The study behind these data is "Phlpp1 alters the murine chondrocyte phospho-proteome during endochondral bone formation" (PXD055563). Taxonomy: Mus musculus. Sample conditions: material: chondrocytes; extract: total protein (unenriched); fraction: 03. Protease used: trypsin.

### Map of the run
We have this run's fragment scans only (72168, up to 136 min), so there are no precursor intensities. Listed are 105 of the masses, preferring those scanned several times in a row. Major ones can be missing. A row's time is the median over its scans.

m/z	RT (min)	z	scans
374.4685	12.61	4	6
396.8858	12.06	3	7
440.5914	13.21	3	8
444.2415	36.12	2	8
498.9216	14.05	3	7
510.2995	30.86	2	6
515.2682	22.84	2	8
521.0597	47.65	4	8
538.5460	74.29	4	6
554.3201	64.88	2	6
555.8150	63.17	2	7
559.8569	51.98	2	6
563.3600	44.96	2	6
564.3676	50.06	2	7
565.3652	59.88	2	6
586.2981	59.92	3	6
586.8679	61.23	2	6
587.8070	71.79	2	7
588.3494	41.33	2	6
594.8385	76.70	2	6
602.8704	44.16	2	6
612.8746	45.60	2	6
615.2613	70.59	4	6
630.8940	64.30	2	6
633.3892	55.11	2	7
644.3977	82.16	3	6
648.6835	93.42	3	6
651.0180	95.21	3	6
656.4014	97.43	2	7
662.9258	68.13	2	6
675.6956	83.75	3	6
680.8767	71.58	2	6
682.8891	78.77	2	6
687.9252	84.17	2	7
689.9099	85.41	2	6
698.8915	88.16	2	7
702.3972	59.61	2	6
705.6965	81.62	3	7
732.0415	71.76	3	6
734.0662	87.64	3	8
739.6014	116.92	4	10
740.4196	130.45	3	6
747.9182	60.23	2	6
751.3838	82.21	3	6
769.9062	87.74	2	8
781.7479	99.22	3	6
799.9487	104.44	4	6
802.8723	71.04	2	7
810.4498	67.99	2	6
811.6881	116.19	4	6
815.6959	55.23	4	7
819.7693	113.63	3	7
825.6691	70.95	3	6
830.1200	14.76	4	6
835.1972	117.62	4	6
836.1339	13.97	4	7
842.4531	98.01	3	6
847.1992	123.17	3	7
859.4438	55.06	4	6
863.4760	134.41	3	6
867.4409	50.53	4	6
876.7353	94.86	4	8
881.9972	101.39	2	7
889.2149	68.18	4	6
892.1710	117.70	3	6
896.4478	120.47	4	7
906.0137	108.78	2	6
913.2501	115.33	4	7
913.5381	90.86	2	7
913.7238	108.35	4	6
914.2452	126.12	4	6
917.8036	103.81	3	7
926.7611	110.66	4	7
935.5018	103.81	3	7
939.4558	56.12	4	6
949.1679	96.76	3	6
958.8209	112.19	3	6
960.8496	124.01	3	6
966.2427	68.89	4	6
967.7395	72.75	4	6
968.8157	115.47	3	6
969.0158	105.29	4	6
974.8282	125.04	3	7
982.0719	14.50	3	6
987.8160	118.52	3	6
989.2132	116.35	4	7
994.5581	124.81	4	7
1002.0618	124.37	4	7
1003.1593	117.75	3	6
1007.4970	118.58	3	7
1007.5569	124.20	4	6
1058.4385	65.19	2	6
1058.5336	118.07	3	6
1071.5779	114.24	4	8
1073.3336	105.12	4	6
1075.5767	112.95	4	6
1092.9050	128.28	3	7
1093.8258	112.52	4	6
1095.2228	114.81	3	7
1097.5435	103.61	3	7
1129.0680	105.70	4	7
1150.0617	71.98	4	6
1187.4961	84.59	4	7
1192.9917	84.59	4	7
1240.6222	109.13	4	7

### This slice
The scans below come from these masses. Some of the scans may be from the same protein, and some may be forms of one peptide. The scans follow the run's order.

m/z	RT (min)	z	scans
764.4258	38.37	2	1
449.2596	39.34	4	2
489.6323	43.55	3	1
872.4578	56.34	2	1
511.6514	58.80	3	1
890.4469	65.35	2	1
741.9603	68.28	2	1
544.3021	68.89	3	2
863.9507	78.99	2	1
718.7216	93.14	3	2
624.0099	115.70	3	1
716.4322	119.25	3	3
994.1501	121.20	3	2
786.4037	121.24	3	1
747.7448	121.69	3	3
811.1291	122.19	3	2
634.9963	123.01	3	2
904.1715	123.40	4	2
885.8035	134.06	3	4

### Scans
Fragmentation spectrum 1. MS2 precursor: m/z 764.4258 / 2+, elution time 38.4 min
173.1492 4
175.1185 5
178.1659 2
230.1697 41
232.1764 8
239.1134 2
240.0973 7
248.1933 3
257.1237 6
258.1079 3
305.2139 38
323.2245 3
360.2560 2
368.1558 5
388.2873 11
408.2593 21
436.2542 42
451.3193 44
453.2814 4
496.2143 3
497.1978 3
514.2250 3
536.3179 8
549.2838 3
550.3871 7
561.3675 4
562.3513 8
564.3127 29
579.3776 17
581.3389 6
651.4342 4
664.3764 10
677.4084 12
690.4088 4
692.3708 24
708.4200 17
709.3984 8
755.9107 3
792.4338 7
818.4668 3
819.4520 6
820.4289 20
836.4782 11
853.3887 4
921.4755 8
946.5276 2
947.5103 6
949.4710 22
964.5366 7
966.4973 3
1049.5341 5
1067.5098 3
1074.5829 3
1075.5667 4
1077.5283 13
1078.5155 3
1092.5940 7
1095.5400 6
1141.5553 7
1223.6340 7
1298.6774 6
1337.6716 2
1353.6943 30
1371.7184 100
Ions assigned: 451.32 (y(1)) | 436.25 (b(1)) | 305.21 (whole tag) | 564.31 (b(2)) | 692.37 (b(3)) | 949.47 (b(5)) | 408.26 (a(1)) | 820.43 (b(4)) | 579.38 (y(2)) | 708.42 (y(3)) | 1077.53 (b(6)) | 836.48 (y(4)) | 664.38 (a(3)) | 921.48 (a(5)) | 536.32 (a(2)) | 562.35 (y(2)-NH3) | 964.54 (y(5)) | 1092.59 (y(6)) | 240.10 (int QE-H2O) | 792.43 (a(4)) | 257.12 (int QQ) | 819.45 (y(4)-NH3) | 947.51 (y(5)-NH3) | 1049.53 (a(6)) | 1075.57 (y(6)-NH3) | 561.37 (y(2)-H2O) | 690.41 (y(3)-H2O) | 258.11 (int QE) | 1074.58 (y(6)-H2O) | 755.91 (precursor-NH3^2) | 818.47 (y(4)-H2O) | 514.23 (int QQQE) | 946.53 (y(5)-H2O)
Matches: {"(tmtpro)-MQQQEQK(tmtpro)": "99%"}

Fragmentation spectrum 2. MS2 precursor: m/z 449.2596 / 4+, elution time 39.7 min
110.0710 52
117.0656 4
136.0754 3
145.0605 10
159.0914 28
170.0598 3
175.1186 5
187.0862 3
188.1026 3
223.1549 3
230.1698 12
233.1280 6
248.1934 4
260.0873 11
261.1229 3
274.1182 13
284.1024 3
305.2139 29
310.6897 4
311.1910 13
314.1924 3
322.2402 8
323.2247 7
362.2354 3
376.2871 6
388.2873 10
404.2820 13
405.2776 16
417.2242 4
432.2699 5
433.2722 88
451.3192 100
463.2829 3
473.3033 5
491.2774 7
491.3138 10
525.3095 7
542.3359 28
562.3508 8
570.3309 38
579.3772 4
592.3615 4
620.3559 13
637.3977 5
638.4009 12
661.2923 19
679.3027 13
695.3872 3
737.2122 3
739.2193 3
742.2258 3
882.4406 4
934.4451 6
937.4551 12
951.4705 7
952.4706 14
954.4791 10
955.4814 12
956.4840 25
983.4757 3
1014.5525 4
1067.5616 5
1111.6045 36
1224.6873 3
Ions assigned: 451.32 (y(1)) | 433.27 (b(1)) | 110.07 (H immonium) | 570.33 (b(2)) | 1111.60 (y(6)) | 305.21 (whole tag) | 542.34 (a(2)) | 661.29 (int PYRED) | 405.28 (a(1)) | 233.13 (int PY-CO) | 1014.55 (y(5)) | 417.22 (int PYR) | 695.39 (y(3)) | 136.08 (Y immonium) | 261.12 (int PY) | 1224.69 (y(7))
Matches: {"(tmtpro)-QHIPYREDK(tmtpro)": "99%"}

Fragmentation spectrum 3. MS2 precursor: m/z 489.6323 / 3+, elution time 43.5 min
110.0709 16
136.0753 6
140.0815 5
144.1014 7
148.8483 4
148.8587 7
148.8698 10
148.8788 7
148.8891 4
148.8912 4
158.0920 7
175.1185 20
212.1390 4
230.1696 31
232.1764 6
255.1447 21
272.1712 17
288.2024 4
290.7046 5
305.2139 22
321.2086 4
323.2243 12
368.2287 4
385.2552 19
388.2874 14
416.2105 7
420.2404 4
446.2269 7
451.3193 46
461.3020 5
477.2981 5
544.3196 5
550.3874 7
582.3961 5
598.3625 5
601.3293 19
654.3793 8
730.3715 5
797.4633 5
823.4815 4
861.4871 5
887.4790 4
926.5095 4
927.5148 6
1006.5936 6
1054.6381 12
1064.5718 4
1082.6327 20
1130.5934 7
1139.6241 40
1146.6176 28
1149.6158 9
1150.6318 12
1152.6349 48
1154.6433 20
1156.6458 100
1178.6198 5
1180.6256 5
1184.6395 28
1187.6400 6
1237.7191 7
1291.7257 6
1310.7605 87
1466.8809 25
Ions assigned: 1466.88 (precursor) | 305.21 (whole tag) | 255.14 (y(2)-NH3) | 175.12 (y(1)) | 1082.63 (b(4)) | 385.26 (y(3)) | 601.33 (y(5)) | 272.17 (y(2)) | 1054.64 (a(4)) | 158.09 (y(1)-NH3) | 598.36 (b(5)^2) | 477.30 (b(3)^2) | 730.37 (y(6)) | 368.23 (y(3)-NH3)
Matches: {"(tmtpro)-K(tmtpro)ESELPR": "99%"}

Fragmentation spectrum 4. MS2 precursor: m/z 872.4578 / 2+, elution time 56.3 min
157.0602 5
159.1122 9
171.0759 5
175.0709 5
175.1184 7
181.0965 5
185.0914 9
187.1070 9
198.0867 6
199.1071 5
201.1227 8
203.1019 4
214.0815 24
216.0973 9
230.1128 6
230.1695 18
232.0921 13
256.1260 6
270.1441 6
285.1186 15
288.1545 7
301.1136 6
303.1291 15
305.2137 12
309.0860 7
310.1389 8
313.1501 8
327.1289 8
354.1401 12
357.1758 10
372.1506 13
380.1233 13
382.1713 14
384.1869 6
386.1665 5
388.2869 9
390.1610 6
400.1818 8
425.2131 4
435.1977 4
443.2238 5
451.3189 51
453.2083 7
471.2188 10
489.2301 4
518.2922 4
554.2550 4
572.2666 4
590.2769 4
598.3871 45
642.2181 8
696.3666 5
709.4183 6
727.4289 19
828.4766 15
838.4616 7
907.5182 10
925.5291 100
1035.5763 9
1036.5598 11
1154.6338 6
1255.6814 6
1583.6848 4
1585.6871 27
Ions assigned: 925.53 (y(5)) | 451.32 (y(1)) | 598.39 (y(2)) | 214.08 (b(3)-H2O) | 727.43 (y(3)) | 303.13 (b(4)) | 285.12 (b(4)-H2O) | 828.48 (y(4)) | 372.15 (b(5)-H2O) | 232.09 (b(3)) | 305.21 (whole tag) | 1036.56 (y(6)-NH3) | 907.52 (y(5)-H2O) | 471.22 (b(6)-H2O) | 185.09 (int TT-H2O) | 216.10 (int SGA) | 1035.58 (y(6)-H2O) | 159.11 (int SV-CO) | 187.11 (int SV) | 201.12 (int VT) | 288.15 (int SVT) | 198.09 (int SGA-H2O) | 270.14 (int SVT-H2O) | 1255.68 (y(8)) | 230.11 (int TQ) | 390.16 (b(5)) | 709.42 (y(3)-H2O) | 1154.63 (y(7)) | 157.06 (b(2)-H2O) | 181.10 (int PT-H2O) | 175.07 (b(2)) | 199.11 (int PT) | 203.10 (int TT) | 572.27 (b(7)-H2O) | 489.23 (b(6)) | 590.28 (b(7))
Matches: {"SSGASVTTQPTEFK(tmtpro)": "99%"}

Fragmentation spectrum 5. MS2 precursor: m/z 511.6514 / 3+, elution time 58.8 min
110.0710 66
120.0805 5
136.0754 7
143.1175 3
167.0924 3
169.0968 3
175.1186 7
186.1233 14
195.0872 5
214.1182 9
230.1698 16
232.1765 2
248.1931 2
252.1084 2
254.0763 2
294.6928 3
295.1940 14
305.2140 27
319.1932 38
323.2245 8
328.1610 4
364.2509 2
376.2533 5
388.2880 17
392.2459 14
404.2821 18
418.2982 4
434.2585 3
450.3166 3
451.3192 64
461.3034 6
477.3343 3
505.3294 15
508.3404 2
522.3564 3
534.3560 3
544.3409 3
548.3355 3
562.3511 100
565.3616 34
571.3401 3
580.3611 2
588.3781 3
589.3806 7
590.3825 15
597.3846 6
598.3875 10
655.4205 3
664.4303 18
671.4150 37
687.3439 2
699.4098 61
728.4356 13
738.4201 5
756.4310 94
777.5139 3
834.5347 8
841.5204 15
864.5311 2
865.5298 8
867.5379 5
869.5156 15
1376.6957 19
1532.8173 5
Ions assigned: 562.35 (b(3)) | 756.43 (b(5)) | 110.07 (H immonium) | 451.32 (y(1)) | 699.41 (b(4)) | 671.42 (a(4)) | 565.36 (y(2)) | 305.21 (whole tag) | 664.43 (y(3)) | 841.52 (a(6)) | 869.52 (b(6)) | 505.33 (b(2)) | 186.12 (int VN-CO) | 392.25 (b(1)) | 728.44 (a(5)) | 214.12 (int VN) | 834.53 (y(5)) | 195.09 (int GH) | 738.42 (b(5)-H2O) | 548.34 (y(2)-NH3) | 167.09 (int GH-CO) | 477.33 (a(2)) | 544.34 (b(3)-H2O) | 534.36 (a(3)) | 777.51 (y(4)) | 252.11 (int GHG) | 364.25 (a(1))
Matches: {"(tmtpro)-SLGHGLVNK(tmtpro)": "99%"}

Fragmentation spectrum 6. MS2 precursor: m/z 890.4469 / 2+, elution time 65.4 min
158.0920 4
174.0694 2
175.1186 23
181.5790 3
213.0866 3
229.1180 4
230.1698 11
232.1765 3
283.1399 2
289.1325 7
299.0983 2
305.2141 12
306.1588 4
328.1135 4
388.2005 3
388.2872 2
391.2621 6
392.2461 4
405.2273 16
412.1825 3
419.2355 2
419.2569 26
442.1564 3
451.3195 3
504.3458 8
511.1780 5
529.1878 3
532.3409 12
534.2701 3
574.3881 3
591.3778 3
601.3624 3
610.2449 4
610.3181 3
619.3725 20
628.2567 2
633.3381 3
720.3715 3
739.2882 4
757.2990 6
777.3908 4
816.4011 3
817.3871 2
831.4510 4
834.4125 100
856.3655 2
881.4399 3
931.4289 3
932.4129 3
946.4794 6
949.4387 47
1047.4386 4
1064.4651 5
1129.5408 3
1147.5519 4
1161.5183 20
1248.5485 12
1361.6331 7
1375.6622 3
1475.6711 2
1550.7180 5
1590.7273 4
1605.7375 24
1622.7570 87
Ions assigned: 834.41 (y(8)) | 949.44 (y(9)) | 419.26 (b(1)) | 175.12 (y(1)) | 619.37 (b(3)) | 1161.52 (y(11)) | 405.23 (y(3)) | 532.34 (b(2)) | 1248.55 (y(12)) | 305.21 (whole tag) | 504.35 (a(2)) | 1361.63 (y(13)) | 289.13 (y(2)-NH3) | 946.48 (b(6)) | 391.26 (a(1)) | 1064.47 (y(10)) | 306.16 (y(2)) | 328.11 (int PDD) | 158.09 (y(1)-NH3) | 777.39 (y(7)) | 1147.55 (b(9)) | 229.12 (int VE) | 1047.44 (y(10)-NH3) | 831.45 (b(5)) | 442.16 (int PDDGG) | 1375.66 (b(11)) | 534.27 (y(4)) | 931.43 (y(9)-H2O) | 601.36 (b(3)-H2O) | 529.19 (int PDDGGS) | 816.40 (y(8)-H2O) | 388.20 (y(3)-NH3) | 1129.54 (b(9)-H2O) | 633.34 (y(5)) | 591.38 (a(3)) | 932.41 (y(9)-NH3) | 881.44 (precursor-H2O^2) | 720.37 (y(6)) | 213.09 (int PD) | 817.39 (y(8)-NH3)
Matches: {"(tmtpro)-NLSPDDGGSVEVMR": "99%"}

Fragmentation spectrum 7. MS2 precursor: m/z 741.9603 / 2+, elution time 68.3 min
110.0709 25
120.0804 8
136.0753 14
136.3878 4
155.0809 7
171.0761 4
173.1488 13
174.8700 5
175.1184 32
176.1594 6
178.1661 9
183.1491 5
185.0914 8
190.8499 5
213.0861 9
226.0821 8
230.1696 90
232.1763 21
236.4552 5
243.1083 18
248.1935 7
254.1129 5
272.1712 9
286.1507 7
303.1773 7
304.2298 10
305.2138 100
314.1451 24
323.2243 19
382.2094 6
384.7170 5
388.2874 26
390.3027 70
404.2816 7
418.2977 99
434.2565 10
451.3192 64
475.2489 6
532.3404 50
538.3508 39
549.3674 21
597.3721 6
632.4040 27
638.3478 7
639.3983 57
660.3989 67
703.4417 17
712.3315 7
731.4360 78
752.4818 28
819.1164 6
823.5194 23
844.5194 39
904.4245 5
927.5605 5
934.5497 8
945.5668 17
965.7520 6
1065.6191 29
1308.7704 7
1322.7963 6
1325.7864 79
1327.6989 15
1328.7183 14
Ions assigned: 305.21 (whole tag) | 418.30 (b(1)) | 731.44 (b(4)) | 390.30 (a(1)) | 660.40 (b(3)) | 451.32 (y(1)) | 639.40 (y(3)) | 532.34 (b(2)) | 538.35 (y(2)) | 844.52 (b(5)) | 1065.62 (y(7)) | 752.48 (y(4)) | 632.40 (a(3)) | 314.15 (int NQA) | 823.52 (y(5)) | 243.11 (int NQ) | 703.44 (a(4)) | 945.57 (b(6)) | 934.55 (y(6)-NH3) | 927.56 (b(6)-H2O)
Matches: {"(tmtpro)-INQALTSK(tmtpro)": "99%"}

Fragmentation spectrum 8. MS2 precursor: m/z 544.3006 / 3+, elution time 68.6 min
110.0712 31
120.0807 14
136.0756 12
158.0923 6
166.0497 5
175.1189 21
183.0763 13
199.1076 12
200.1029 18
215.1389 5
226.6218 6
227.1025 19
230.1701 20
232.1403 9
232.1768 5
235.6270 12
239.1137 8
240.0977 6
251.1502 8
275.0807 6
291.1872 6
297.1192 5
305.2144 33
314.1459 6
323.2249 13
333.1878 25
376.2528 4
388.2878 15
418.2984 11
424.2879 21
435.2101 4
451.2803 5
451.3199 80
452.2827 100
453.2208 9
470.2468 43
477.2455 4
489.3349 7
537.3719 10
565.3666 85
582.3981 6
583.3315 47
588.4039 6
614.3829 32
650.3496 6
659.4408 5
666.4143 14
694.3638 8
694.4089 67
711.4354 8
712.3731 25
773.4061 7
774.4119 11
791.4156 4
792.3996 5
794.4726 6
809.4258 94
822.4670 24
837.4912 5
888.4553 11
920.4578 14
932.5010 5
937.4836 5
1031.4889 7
Ions assigned: 452.28 (b(1)) | 809.43 (y(7)) | 565.37 (b(2)) | 694.41 (b(3)) | 583.33 (y(5)) | 470.25 (y(4)) | 305.21 (whole tag) | 110.07 (H immonium) | 333.19 (y(3)) | 712.37 (y(6)) | 822.47 (b(4)) | 424.29 (a(1)) | 175.12 (y(1)) | 227.10 (int PE) | 666.41 (a(3)) | 920.46 (y(8)-NH3) | 120.08 (F immonium) | 235.63 (y(4)^2) | 199.11 (int PE-CO) | 537.37 (a(2)) | 453.22 (y(4)-NH3) | 232.14 (y(2)) | 239.11 (int HT) | 251.15 (int IH) | 694.36 (y(6)-H2O) | 158.09 (y(1)-NH3) | 794.47 (a(4)) | 226.62 (y(4)-H2O^2) | 792.40 (y(7)-NH3) | 937.48 (y(8)) | 477.25 (int PEIH) | 791.42 (y(7)-H2O)
Matches: {"(tmtpro)-FLEQPEIHTGR": "99%"}

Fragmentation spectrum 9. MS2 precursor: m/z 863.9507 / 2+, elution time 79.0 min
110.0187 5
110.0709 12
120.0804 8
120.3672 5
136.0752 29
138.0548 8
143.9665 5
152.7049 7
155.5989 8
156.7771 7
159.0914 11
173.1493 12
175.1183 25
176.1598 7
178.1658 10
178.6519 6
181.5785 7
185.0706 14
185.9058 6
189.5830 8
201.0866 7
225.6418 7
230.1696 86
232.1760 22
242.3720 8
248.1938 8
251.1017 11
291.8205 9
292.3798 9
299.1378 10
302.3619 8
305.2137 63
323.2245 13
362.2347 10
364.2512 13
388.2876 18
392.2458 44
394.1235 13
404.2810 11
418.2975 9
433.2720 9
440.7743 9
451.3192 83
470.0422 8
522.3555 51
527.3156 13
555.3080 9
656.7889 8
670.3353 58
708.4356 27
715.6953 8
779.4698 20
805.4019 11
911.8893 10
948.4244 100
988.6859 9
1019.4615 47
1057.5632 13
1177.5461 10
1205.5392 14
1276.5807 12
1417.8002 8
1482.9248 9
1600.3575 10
Ions assigned: 948.42 (b(5)) | 451.32 (y(1)) | 305.21 (whole tag) | 670.34 (b(3)) | 522.36 (y(2)) | 1019.46 (b(6)) | 392.25 (b(1)) | 136.08 (Y immonium) | 708.44 (y(3)) | 779.47 (y(4)) | 1205.54 (b(7)) | 1057.56 (y(6)) | 394.12 (int DYD) | 364.25 (a(1)) | 527.32 (a(2)) | 1276.58 (b(8)) | 159.09 (W immonium) | 1177.55 (a(7)) | 555.31 (b(2))
Matches: {"(tmtpro)-SYDYDAWAK(tmtpro)": "99%"}

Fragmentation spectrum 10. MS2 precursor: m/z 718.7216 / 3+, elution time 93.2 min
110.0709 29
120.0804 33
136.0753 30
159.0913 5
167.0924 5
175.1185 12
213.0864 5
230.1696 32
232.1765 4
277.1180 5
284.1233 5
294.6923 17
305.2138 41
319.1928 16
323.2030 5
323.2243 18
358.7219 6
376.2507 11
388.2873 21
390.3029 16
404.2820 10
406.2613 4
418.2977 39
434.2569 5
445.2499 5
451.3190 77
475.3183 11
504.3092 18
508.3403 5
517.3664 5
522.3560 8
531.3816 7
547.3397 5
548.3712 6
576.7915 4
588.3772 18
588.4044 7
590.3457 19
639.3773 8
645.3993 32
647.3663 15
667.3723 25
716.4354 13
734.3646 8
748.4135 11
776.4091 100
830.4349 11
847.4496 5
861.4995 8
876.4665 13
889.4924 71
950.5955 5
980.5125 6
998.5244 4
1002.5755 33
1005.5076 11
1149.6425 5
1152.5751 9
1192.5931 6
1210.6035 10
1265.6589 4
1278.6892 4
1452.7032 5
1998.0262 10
Ions assigned: 776.41 (b(5)) | 451.32 (y(1)) | 889.49 (b(6)) | 305.21 (whole tag) | 418.30 (b(1)) | 120.08 (F immonium) | 1002.58 (b(7)) | 645.40 (y(3)) | 110.07 (H immonium) | 590.35 (b(3)) | 588.38 (y(2)) | 294.69 (y(2)^2) | 390.30 (a(1)) | 647.37 (b(4)) | 876.47 (y(5)) | 716.44 (y(4)) | 748.41 (a(5)) | 475.32 (b(2)) | 1005.51 (y(6)) | 1152.58 (y(7)) | 861.50 (a(6)) | 358.72 (y(4)^2) | 1149.64 (b(8)) | 323.20 (y(3)^2) | 277.12 (int FE) | 576.79 (y(7)^2) | 1278.69 (b(9)) | 1265.66 (y(8))
Matches: {"(tmtpro)-LGDGELLFEC(cam)AGHK(tmtpro)": "99%"}

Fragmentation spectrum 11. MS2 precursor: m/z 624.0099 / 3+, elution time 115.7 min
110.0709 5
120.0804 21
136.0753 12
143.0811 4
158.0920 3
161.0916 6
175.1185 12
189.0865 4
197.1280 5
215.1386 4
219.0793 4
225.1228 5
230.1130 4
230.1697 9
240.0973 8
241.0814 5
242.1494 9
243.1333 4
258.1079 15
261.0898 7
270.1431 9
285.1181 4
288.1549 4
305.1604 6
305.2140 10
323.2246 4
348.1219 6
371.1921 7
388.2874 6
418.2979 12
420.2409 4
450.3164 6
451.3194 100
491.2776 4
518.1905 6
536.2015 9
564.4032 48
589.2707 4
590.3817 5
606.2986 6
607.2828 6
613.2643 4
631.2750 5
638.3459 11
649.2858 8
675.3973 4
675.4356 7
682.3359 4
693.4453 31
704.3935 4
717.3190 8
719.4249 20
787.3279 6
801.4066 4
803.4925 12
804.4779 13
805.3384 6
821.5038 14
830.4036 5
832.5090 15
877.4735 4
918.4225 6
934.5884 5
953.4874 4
Ions assigned: 451.32 (y(1)) | 564.40 (y(2)) | 693.45 (y(3)) | 258.11 (b(3)-H2O) | 821.50 (y(4)) | 804.48 (y(4)-NH3) | 803.49 (y(4)-H2O) | 305.21 (whole tag) | 536.20 (b(5)) | 270.14 (int ISS-H2O) | 242.15 (int LQ) | 649.29 (b(6)) | 675.44 (y(3)-H2O) | 261.09 (int ME) | 371.19 (int LQE) | 518.19 (b(5)-H2O) | 161.09 (a(2)) | 805.34 (b(8)-H2O) | 348.12 (int SME) | 918.42 (b(9)-H2O) | 934.59 (y(5)) | 225.12 (int EI-H2O) | 631.28 (b(6)-H2O) | 215.14 (int EI-CO) | 189.09 (b(2)) | 288.15 (int ISS) | 219.08 (int SM) | 243.13 (int EI)
Matches: {"TSSMEISSILQELK(tmtpro)": "99%"}

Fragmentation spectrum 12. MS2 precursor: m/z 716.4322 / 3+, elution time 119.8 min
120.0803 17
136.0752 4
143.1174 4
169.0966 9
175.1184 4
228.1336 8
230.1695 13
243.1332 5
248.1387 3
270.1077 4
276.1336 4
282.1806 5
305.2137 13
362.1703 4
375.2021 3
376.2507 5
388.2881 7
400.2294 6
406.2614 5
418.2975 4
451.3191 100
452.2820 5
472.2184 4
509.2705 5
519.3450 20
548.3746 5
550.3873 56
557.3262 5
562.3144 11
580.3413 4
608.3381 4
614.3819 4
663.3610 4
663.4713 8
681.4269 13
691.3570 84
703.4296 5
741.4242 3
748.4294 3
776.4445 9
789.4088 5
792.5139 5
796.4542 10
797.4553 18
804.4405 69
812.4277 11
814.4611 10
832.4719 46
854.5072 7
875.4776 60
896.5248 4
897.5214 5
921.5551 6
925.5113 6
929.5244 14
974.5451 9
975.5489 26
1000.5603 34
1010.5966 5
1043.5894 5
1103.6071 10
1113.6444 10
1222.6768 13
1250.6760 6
Ions assigned: 451.32 (y(1)) | 550.39 (y(2)) | 832.47 (b(5)) | 1000.56 (b(7)) | 519.35 (b(2)) | 929.52 (b(6)) | 305.21 (whole tag) | 814.46 (b(5)-H2O) | 1113.64 (b(8)) | 663.47 (y(3)) | 921.56 (y(5)) | 792.51 (y(4)) | 282.18 (int PAL) | 703.43 (b(4)) | 406.26 (b(1))
Matches: {"(tmtpro)-TLPSEPALLEELVK(tmtpro)": "99%"}

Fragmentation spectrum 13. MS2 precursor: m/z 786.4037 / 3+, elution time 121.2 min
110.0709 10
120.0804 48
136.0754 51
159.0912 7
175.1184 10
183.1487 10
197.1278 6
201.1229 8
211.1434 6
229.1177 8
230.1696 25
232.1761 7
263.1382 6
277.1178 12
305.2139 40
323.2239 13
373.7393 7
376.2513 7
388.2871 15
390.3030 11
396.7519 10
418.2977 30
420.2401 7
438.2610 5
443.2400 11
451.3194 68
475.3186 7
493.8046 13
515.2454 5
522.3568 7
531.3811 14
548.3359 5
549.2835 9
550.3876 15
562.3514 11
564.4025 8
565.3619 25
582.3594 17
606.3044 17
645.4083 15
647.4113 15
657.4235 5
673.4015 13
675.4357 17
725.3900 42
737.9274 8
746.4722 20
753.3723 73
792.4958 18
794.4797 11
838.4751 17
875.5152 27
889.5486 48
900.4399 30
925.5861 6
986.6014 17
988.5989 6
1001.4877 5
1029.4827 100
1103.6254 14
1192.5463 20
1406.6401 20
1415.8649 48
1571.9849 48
Ions assigned: 1029.48 (b(6)) | 753.37 (b(4)) | 451.32 (y(1)) | 136.08 (Y immonium) | 120.08 (F immonium) | 725.39 (y(3)) | 305.21 (whole tag) | 900.44 (b(5)) | 565.36 (y(2)) | 1192.55 (b(7)) | 1406.64 (b(9)) | 606.30 (b(3)) | 838.48 (y(4)) | 277.12 (int FE) | 549.28 (b(2)) | 201.12 (int DI-CO) | 229.12 (int DI) | 420.24 (b(1)) | 263.14 (int YV) | 1001.49 (a(6)) | 548.34 (y(2)-NH3)
Matches: {"(tmtpro)-DEGFFEYVDILC(cam)NK(tmtpro)": "99%"}
Probable co-eluting peptide: (tmtpro)-LGSIAEIDLGVPPPIMK(tmtpro) (3+, m/z 786.80): 475.32 (b(2)) | 562.35 (b(3)) | 582.36 (y(2)) | 675.44 (b(4)) | 746.47 (b(5)) | 792.50 (y(4)) | 875.52 (b(6)) | 889.55 (y(5)) | 986.60 (y(6)) | 988.60 (b(7)) | 1103.63 (b(8))

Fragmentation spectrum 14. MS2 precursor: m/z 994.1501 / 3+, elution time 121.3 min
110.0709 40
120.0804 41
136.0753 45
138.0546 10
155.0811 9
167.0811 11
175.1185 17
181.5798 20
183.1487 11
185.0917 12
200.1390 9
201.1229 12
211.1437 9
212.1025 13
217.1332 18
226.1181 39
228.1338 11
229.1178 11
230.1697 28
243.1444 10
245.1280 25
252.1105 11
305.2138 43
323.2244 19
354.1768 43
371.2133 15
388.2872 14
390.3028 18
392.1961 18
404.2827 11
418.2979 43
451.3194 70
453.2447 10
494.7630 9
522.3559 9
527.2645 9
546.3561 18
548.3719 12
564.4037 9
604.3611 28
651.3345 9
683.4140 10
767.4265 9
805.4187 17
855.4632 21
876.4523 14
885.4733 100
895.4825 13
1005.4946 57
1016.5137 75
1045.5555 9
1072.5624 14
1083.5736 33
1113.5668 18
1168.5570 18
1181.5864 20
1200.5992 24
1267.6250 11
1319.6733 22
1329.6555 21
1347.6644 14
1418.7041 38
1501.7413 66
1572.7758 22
Ions assigned: 885.47 (b(5)) | 1016.51 (b(6)) | 1501.74 (b(11)-H2O) | 136.08 (Y immonium) | 305.21 (whole tag) | 354.18 (int PQQ) | 418.30 (b(1)) | 120.08 (F immonium) | 110.07 (H immonium) | 226.12 (int PQ) | 1418.70 (b(10)) | 245.13 (int PF) | 1200.60 (b(8)) | 1572.78 (b(12)-H2O) | 1319.67 (a(9)) | 1329.66 (b(9)-H2O) | 217.13 (int PF-CO) | 392.20 (int PFF) | 390.30 (a(1)) | 1113.57 (b(7)) | 546.36 (b(2)) | 1347.66 (b(9)) | 185.09 (int PS) | 228.13 (int QV) | 167.08 (int PS-H2O) | 683.41 (b(3)) | 453.24 (int PQQV) | 200.14 (int QV-CO)
Matches: {"(tmtpro)-IQHSDMPSFATAPFFYMPQQVAY": "90%"}

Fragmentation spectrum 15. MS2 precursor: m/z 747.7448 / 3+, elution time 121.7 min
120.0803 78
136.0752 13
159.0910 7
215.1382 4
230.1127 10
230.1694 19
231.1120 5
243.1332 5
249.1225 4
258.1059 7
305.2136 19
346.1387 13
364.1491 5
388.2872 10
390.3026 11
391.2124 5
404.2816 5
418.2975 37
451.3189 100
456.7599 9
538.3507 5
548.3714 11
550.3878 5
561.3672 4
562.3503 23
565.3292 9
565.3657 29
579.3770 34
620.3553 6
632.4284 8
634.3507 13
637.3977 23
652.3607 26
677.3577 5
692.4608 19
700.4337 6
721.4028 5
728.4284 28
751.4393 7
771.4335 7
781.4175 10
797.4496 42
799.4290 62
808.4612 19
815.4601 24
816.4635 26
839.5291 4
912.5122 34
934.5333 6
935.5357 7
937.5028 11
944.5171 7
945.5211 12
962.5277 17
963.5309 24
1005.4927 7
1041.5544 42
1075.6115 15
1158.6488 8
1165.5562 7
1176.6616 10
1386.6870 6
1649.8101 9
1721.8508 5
Ions assigned: 451.32 (y(1)) | 120.08 (F immonium) | 797.45 (b(4)-H2O) | 418.30 (b(1)) | 565.37 (b(2)) | 728.43 (b(3)) | 815.46 (b(4)) | 637.40 (y(2)) | 305.21 (whole tag) | 808.46 (y(4)) | 962.53 (b(5)) | 1075.61 (b(6)) | 136.08 (Y immonium) | 390.30 (a(1)) | 937.50 (y(5)) | 1176.66 (b(7)) | 230.11 (int TQ) | 1158.65 (b(7)-H2O) | 258.11 (int QE) | 159.09 (W immonium) | 944.52 (b(5)-H2O) | 751.44 (y(3)) | 700.43 (a(3)) | 934.53 (a(5)) | 215.14 (int LT)
Matches: {"(tmtpro)-IFYSFLTQEGNWK(tmtpro)": "99%"}

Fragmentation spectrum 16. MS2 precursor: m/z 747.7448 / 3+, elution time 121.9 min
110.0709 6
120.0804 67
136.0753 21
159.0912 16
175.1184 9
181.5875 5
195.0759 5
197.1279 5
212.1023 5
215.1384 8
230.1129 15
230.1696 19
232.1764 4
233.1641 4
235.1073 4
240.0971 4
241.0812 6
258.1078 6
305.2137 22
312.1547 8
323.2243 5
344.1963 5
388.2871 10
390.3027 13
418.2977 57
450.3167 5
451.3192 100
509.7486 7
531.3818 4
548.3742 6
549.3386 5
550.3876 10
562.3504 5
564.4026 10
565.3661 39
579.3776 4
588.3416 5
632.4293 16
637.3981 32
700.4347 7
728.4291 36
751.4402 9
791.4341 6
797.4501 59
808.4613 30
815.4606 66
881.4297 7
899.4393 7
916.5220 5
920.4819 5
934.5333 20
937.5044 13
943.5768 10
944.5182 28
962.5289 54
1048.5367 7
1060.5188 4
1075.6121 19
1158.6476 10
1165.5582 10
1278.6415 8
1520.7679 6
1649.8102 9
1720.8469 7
Same precursor as scan 15 and at about the same time. Recurring here: that scan's b(4), b(5), b(6), y(1), y(2), y(3), y(4) and y(5).
Ions assigned: 451.32 (y(1)) | 120.08 (F immonium) | 815.46 (b(4)) | 797.45 (b(4)-H2O) | 418.30 (b(1)) | 962.53 (b(5)) | 565.37 (b(2)) | 728.43 (b(3)) | 637.40 (y(2)) | 808.46 (y(4)) | 944.52 (b(5)-H2O) | 305.21 (whole tag) | 136.08 (Y immonium) | 934.53 (a(5)) | 1075.61 (b(6)) | 159.09 (W immonium) | 230.11 (int TQ) | 390.30 (a(1)) | 937.50 (y(5)) | 1158.65 (b(7)-H2O) | 751.44 (y(3)) | 215.14 (int LT) | 700.43 (a(3)) | 1048.54 (y(6)-NH3) | 791.43 (y(4)-NH3) | 258.11 (int QE) | 212.10 (int TQ-H2O) | 197.13 (int LT-H2O) | 920.48 (y(5)-NH3) | 240.10 (int QE-H2O) | 235.11 (int SF)
Matches: {"(tmtpro)-IFYSFLTQEGNWK(tmtpro)": "99%"}

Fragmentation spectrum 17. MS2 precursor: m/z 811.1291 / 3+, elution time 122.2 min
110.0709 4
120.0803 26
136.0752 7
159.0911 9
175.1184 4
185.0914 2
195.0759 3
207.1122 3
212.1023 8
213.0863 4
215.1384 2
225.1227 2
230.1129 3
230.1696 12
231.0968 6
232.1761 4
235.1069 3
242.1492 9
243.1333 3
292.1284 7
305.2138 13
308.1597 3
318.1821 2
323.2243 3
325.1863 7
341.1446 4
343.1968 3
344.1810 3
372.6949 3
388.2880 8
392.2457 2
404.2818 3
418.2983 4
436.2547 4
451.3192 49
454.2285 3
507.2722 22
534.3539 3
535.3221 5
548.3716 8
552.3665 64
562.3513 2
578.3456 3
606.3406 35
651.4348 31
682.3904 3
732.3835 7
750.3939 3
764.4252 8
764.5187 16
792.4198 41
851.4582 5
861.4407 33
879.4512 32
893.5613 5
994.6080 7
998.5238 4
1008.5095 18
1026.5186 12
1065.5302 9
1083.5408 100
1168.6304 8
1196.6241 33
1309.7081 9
Ions assigned: 1083.54 (b(7)) | 552.37 (y(2)) | 451.32 (y(1)) | 792.42 (b(4)) | 606.34 (b(3)) | 1196.62 (b(8)) | 861.44 (b(5)-H2O) | 879.45 (b(5)) | 651.43 (y(3)) | 120.08 (F immonium) | 507.27 (b(2)) | 1008.51 (b(6)-H2O) | 764.52 (y(4)) | 305.21 (whole tag) | 1026.52 (b(6)) | 1309.71 (b(9)) | 1065.53 (b(7)-H2O) | 242.15 (int LQ) | 159.09 (W immonium) | 764.43 (a(4)) | 1168.63 (a(8)) | 212.10 (int QT-H2O) | 325.19 (int LQT-H2O) | 994.61 (y(6)) | 292.13 (int SFG) | 231.10 (int TE) | 851.46 (a(5)) | 893.56 (y(5)) | 213.09 (int TE-H2O) | 998.52 (a(6)) | 207.11 (int SF-CO) | 243.13 (int EL) | 344.18 (int TEL) | 343.20 (int LQT) | 230.11 (int QT) | 578.35 (a(3)) | 235.11 (int SF) | 534.35 (y(2)-H2O) | 215.14 (int EL-CO) | 318.18 (int FGI) | 225.12 (int EL-H2O) | 392.25 (b(1))
Matches: {"(tmtpro)-SDVWSFGILQTELVTK(tmtpro)": "99%"}

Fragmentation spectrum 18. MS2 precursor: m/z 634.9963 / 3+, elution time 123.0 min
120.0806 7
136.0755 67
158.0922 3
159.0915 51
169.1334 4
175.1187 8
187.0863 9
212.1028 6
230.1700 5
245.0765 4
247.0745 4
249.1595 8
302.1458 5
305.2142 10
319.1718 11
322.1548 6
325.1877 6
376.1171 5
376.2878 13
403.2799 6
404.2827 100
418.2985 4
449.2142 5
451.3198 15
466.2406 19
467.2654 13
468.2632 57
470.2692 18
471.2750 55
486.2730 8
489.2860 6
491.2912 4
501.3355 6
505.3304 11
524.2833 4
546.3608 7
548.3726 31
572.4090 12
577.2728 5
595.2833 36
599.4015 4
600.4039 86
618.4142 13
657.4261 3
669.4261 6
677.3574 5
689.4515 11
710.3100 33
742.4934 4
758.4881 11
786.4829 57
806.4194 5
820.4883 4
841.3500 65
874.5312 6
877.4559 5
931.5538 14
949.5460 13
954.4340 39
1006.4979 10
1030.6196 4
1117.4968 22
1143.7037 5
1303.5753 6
Ions assigned: 404.28 (b(1)) | 600.40 (b(3)) | 136.08 (Y immonium) | 841.35 (y(7)) | 786.48 (b(4)) | 159.09 (W immonium) | 954.43 (y(8)) | 595.28 (y(5)) | 710.31 (y(6)) | 1117.50 (y(9)) | 466.24 (y(4)) | 376.29 (a(1)) | 949.55 (b(5)) | 572.41 (a(3)) | 758.49 (a(4)) | 319.17 (y(3)) | 305.21 (whole tag) | 175.12 (y(1)) | 120.08 (F immonium) | 501.34 (b(2)) | 1303.58 (y(10)) | 577.27 (y(5)-H2O) | 449.21 (y(4)-NH3) | 376.12 (int MDE) | 302.15 (y(3)-NH3) | 247.07 (int MD) | 245.08 (int DE) | 158.09 (y(1)-NH3)
Matches: {"(tmtpro)-VPVWYIMDEFGSR": "99%"}

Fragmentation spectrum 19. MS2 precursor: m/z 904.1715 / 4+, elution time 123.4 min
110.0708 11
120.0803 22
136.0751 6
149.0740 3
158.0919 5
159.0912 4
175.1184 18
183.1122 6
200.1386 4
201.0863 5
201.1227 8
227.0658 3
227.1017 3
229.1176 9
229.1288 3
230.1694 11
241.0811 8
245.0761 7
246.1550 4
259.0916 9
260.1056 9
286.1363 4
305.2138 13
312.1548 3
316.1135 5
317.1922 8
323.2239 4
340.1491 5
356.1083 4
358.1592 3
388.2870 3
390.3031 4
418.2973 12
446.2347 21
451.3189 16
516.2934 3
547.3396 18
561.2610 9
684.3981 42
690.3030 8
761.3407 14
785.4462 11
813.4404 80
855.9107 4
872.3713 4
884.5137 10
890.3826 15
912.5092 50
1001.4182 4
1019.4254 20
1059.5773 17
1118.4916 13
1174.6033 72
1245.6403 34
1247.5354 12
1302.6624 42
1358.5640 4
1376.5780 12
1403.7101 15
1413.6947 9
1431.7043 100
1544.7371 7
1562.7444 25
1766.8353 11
Ions assigned: 1431.70 (b(10)) | 813.44 (b(4)) | 1174.60 (b(7)) | 912.51 (b(5)) | 684.40 (b(3)) | 1302.66 (b(9)) | 1245.64 (b(8)) | 1562.74 (b(11)) | 120.08 (F immonium) | 446.23 (y(4)) | 1019.43 (y(9)) | 547.34 (b(2)) | 175.12 (y(1)) | 1059.58 (b(6)) | 1403.71 (a(10)) | 890.38 (y(8)) | 761.34 (y(7)) | 305.21 (whole tag) | 1118.49 (y(10)) | 418.30 (b(1)) | 1376.58 (y(12)) | 1247.54 (y(11)) | 1766.84 (b(13)) | 110.07 (H immonium) | 785.45 (a(4)) | 884.51 (a(5)) | 1413.69 (b(10)-H2O) | 229.12 (int EV) | 259.09 (int EE) | 561.26 (y(5)) | 260.11 (int MQ) | 690.30 (y(6)) | 317.19 (y(3)) | 201.12 (int EV-CO) | 241.08 (int EE-H2O) | 1544.74 (b(11)-H2O) | 245.08 (int ED) | 201.09 (int EA) | 340.15 (int VEE-H2O) | 158.09 (y(1)-NH3) | 316.11 (int AED) | 872.37 (y(8)-H2O) | 1001.42 (y(9)-H2O) | 1358.56 (y(12)-H2O) | 246.16 (y(2)) | 390.30 (a(1)) | 229.13 (y(2)-NH3) | 358.16 (int VEE) | 227.07 (int ED-H2O)
Matches: {"(tmtpro)-LEHEVFDAGEMFGIMQVEEVEEAEDEAAR": "99%"}

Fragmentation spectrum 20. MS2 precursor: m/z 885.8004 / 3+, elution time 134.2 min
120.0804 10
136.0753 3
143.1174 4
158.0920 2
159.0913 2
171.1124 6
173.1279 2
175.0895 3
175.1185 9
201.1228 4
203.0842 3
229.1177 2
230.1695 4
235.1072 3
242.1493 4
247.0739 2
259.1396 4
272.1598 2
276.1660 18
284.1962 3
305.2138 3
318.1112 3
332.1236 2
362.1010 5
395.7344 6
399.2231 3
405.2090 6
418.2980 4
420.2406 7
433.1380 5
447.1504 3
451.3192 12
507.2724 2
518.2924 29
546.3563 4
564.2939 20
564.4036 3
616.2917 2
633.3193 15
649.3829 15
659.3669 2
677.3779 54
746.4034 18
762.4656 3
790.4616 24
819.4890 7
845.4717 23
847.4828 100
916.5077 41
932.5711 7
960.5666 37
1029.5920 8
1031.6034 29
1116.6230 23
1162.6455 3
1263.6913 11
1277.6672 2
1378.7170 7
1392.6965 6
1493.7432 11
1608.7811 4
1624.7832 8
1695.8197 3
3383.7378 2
Ions assigned: 847.48 (b(6)) | 677.38 (b(4)) | 916.51 (y(8)) | 960.57 (b(7)) | 518.29 (y(4)) | 1031.60 (b(8)) | 790.46 (b(5)) | 845.47 (y(7)) | 1116.62 (y(10)) | 564.29 (b(3)) | 746.40 (y(6)) | 276.17 (y(2)) | 633.32 (y(5)) | 649.38 (a(4)) | 1493.74 (y(13)) | 1263.69 (y(11)) | 120.08 (F immonium) | 175.12 (y(1)) | 1029.59 (y(9)) | 1624.78 (y(14)) | 1378.72 (y(12)) | 420.24 (b(1)) | 932.57 (a(7)) | 819.49 (a(6)) | 405.21 (y(3)) | 1392.70 (b(11)) | 171.11 (int GI) | 433.14 (int AMDD) | 362.10 (int MDD) | 259.14 (y(2)-NH3) | 1608.78 (b(13)-H2O) | 143.12 (int GI-CO) | 201.12 (int SI) | 242.15 (int GLA) | 1162.65 (b(9)) | 203.08 (int AM) | 318.11 (int AMD) | 305.21 (whole tag) | 399.22 (int AVLD) | 1695.82 (y(15)) | 235.11 (int FS) | 175.09 (int AM-CO) | 762.47 (a(5)) | 284.20 (int GIL) | 247.07 (int MD) | 229.12 (int LD) | 158.09 (y(1)-NH3) | 1277.67 (b(10)) | 173.13 (int SI-CO) | 659.37 (b(4)-H2O) | 272.16 (int SIA) | 616.29 (y(5)-NH3) | 507.27 (b(2))
Matches: {"(tmtpro)-DSGILGLAMDDFSIAVLDIETR": "99%"}

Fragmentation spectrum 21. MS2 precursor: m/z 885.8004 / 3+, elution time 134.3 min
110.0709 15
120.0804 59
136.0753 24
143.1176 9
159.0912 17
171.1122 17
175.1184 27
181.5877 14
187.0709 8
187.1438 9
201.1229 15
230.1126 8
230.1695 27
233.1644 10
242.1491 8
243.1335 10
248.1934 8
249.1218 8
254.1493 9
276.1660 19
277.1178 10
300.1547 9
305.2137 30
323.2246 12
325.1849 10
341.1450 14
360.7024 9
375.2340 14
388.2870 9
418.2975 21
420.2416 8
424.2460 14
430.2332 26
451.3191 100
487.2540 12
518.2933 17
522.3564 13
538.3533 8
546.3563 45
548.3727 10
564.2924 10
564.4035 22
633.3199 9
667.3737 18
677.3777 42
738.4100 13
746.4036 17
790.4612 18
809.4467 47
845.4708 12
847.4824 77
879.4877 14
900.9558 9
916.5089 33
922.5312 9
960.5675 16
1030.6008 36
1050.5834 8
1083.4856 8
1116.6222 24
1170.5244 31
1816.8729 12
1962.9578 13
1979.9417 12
Same precursor as scan 20 and at about the same time. Shared peaks include scan 20's y(1), y(2), y(4), y(5), y(6), y(7), y(8) and y(10).
Ions assigned: 847.48 (b(6)) | 120.08 (F immonium) | 677.38 (b(4)) | 916.51 (y(8)) | 305.21 (whole tag) | 175.12 (y(1)) | 1116.62 (y(10)) | 276.17 (y(2)) | 790.46 (b(5)) | 518.29 (y(4)) | 746.40 (y(6)) | 960.57 (b(7)) | 845.47 (y(7)) | 564.29 (b(3)) | 633.32 (y(5)) | 242.15 (int GLA) | 420.24 (b(1))
Matches: {"(tmtpro)-DSGILGLAMDDFSIAVLDIETR": "99%"}

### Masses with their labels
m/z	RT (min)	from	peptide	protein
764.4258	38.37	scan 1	(tmtpro)-MQQQEQK(tmtpro)	Cep170
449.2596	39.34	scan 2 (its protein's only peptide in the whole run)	(tmtpro)-QHIPYREDK(tmtpro)	Csnk1a1 (rests on one peptide)
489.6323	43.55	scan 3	(tmtpro)-K(tmtpro)ESELPR	Poldip3
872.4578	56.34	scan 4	SSGASVTTQPTEFK(tmtpro)	Poldip3
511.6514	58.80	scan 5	(tmtpro)-SLGHGLVNK(tmtpro)	Wdr36
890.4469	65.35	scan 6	(tmtpro)-NLSPDDGGSVEVMR	Wdr36
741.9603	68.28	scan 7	(tmtpro)-INQALTSK(tmtpro)	Rpap3
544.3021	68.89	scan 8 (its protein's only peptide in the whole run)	(tmtpro)-FLEQPEIHTGR	Slc30a6 (rests on one peptide)
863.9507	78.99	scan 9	(tmtpro)-SYDYDAWAK(tmtpro)	Rpap3
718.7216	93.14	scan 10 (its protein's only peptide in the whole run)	(tmtpro)-LGDGELLFEC(cam)AGHK(tmtpro)	Aamp (rests on one peptide)
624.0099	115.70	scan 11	TSSMEISSILQELK(tmtpro)	Cep170
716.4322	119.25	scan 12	(tmtpro)-TLPSEPALLEELVK(tmtpro)	Wdr36
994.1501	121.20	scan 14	(tmtpro)-IQHSDMPSFATAPFFYMPQQVAY	Ttll12
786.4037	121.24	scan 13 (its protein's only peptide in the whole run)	(tmtpro)-DEGFFEYVDILC(cam)NK(tmtpro)	Samd8 (rests on one peptide)
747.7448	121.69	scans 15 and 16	(tmtpro)-IFYSFLTQEGNWK(tmtpro)	Snx4
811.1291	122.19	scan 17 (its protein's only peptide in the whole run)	(tmtpro)-SDVWSFGILQTELVTK(tmtpro)	Yes1 (rests on one peptide)
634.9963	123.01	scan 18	(tmtpro)-VPVWYIMDEFGSR	Ttll12
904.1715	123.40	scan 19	(tmtpro)-LEHEVFDAGEMFGIMQVEEVEEAEDEAAR	Ttll12
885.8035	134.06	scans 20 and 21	(tmtpro)-DSGILGLAMDDFSIAVLDIETR	Wdr36

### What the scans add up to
- Scans 1 and 11: 2 peptides of Centrosomal protein of 170 kDa (Cep170, Q6A065). These scans cover residues 740-746 and 1468-1481 of its 1588 residues.
- Scans 3 and 4: 2 peptides of Polymerase delta-interacting protein 3 (Poldip3, Q8BG81). These scans cover residues 373-379 and 404-417 of its 420 residues.
- Scans 5, 6, 12, 20 and 21: 4 peptides of WD repeat domain 36 (Wdr36, Q3TAQ9). These scans cover residues 364-372, 539-560, 809-822 and 855-868 of its 899 residues.
- Scans 7 and 9: 2 peptides of RNA polymerase II-associated protein 3 (Rpap3, Q9D706). These scans cover residues 88-96 and 245-252 of its 660 residues.
- Scans 14, 18 and 19: 3 peptides of Tubulin--tyrosine ligase-like protein 12 (Ttll12, Q3UDE2). These scans cover residues 51-79 and 183-218 of its 639 residues.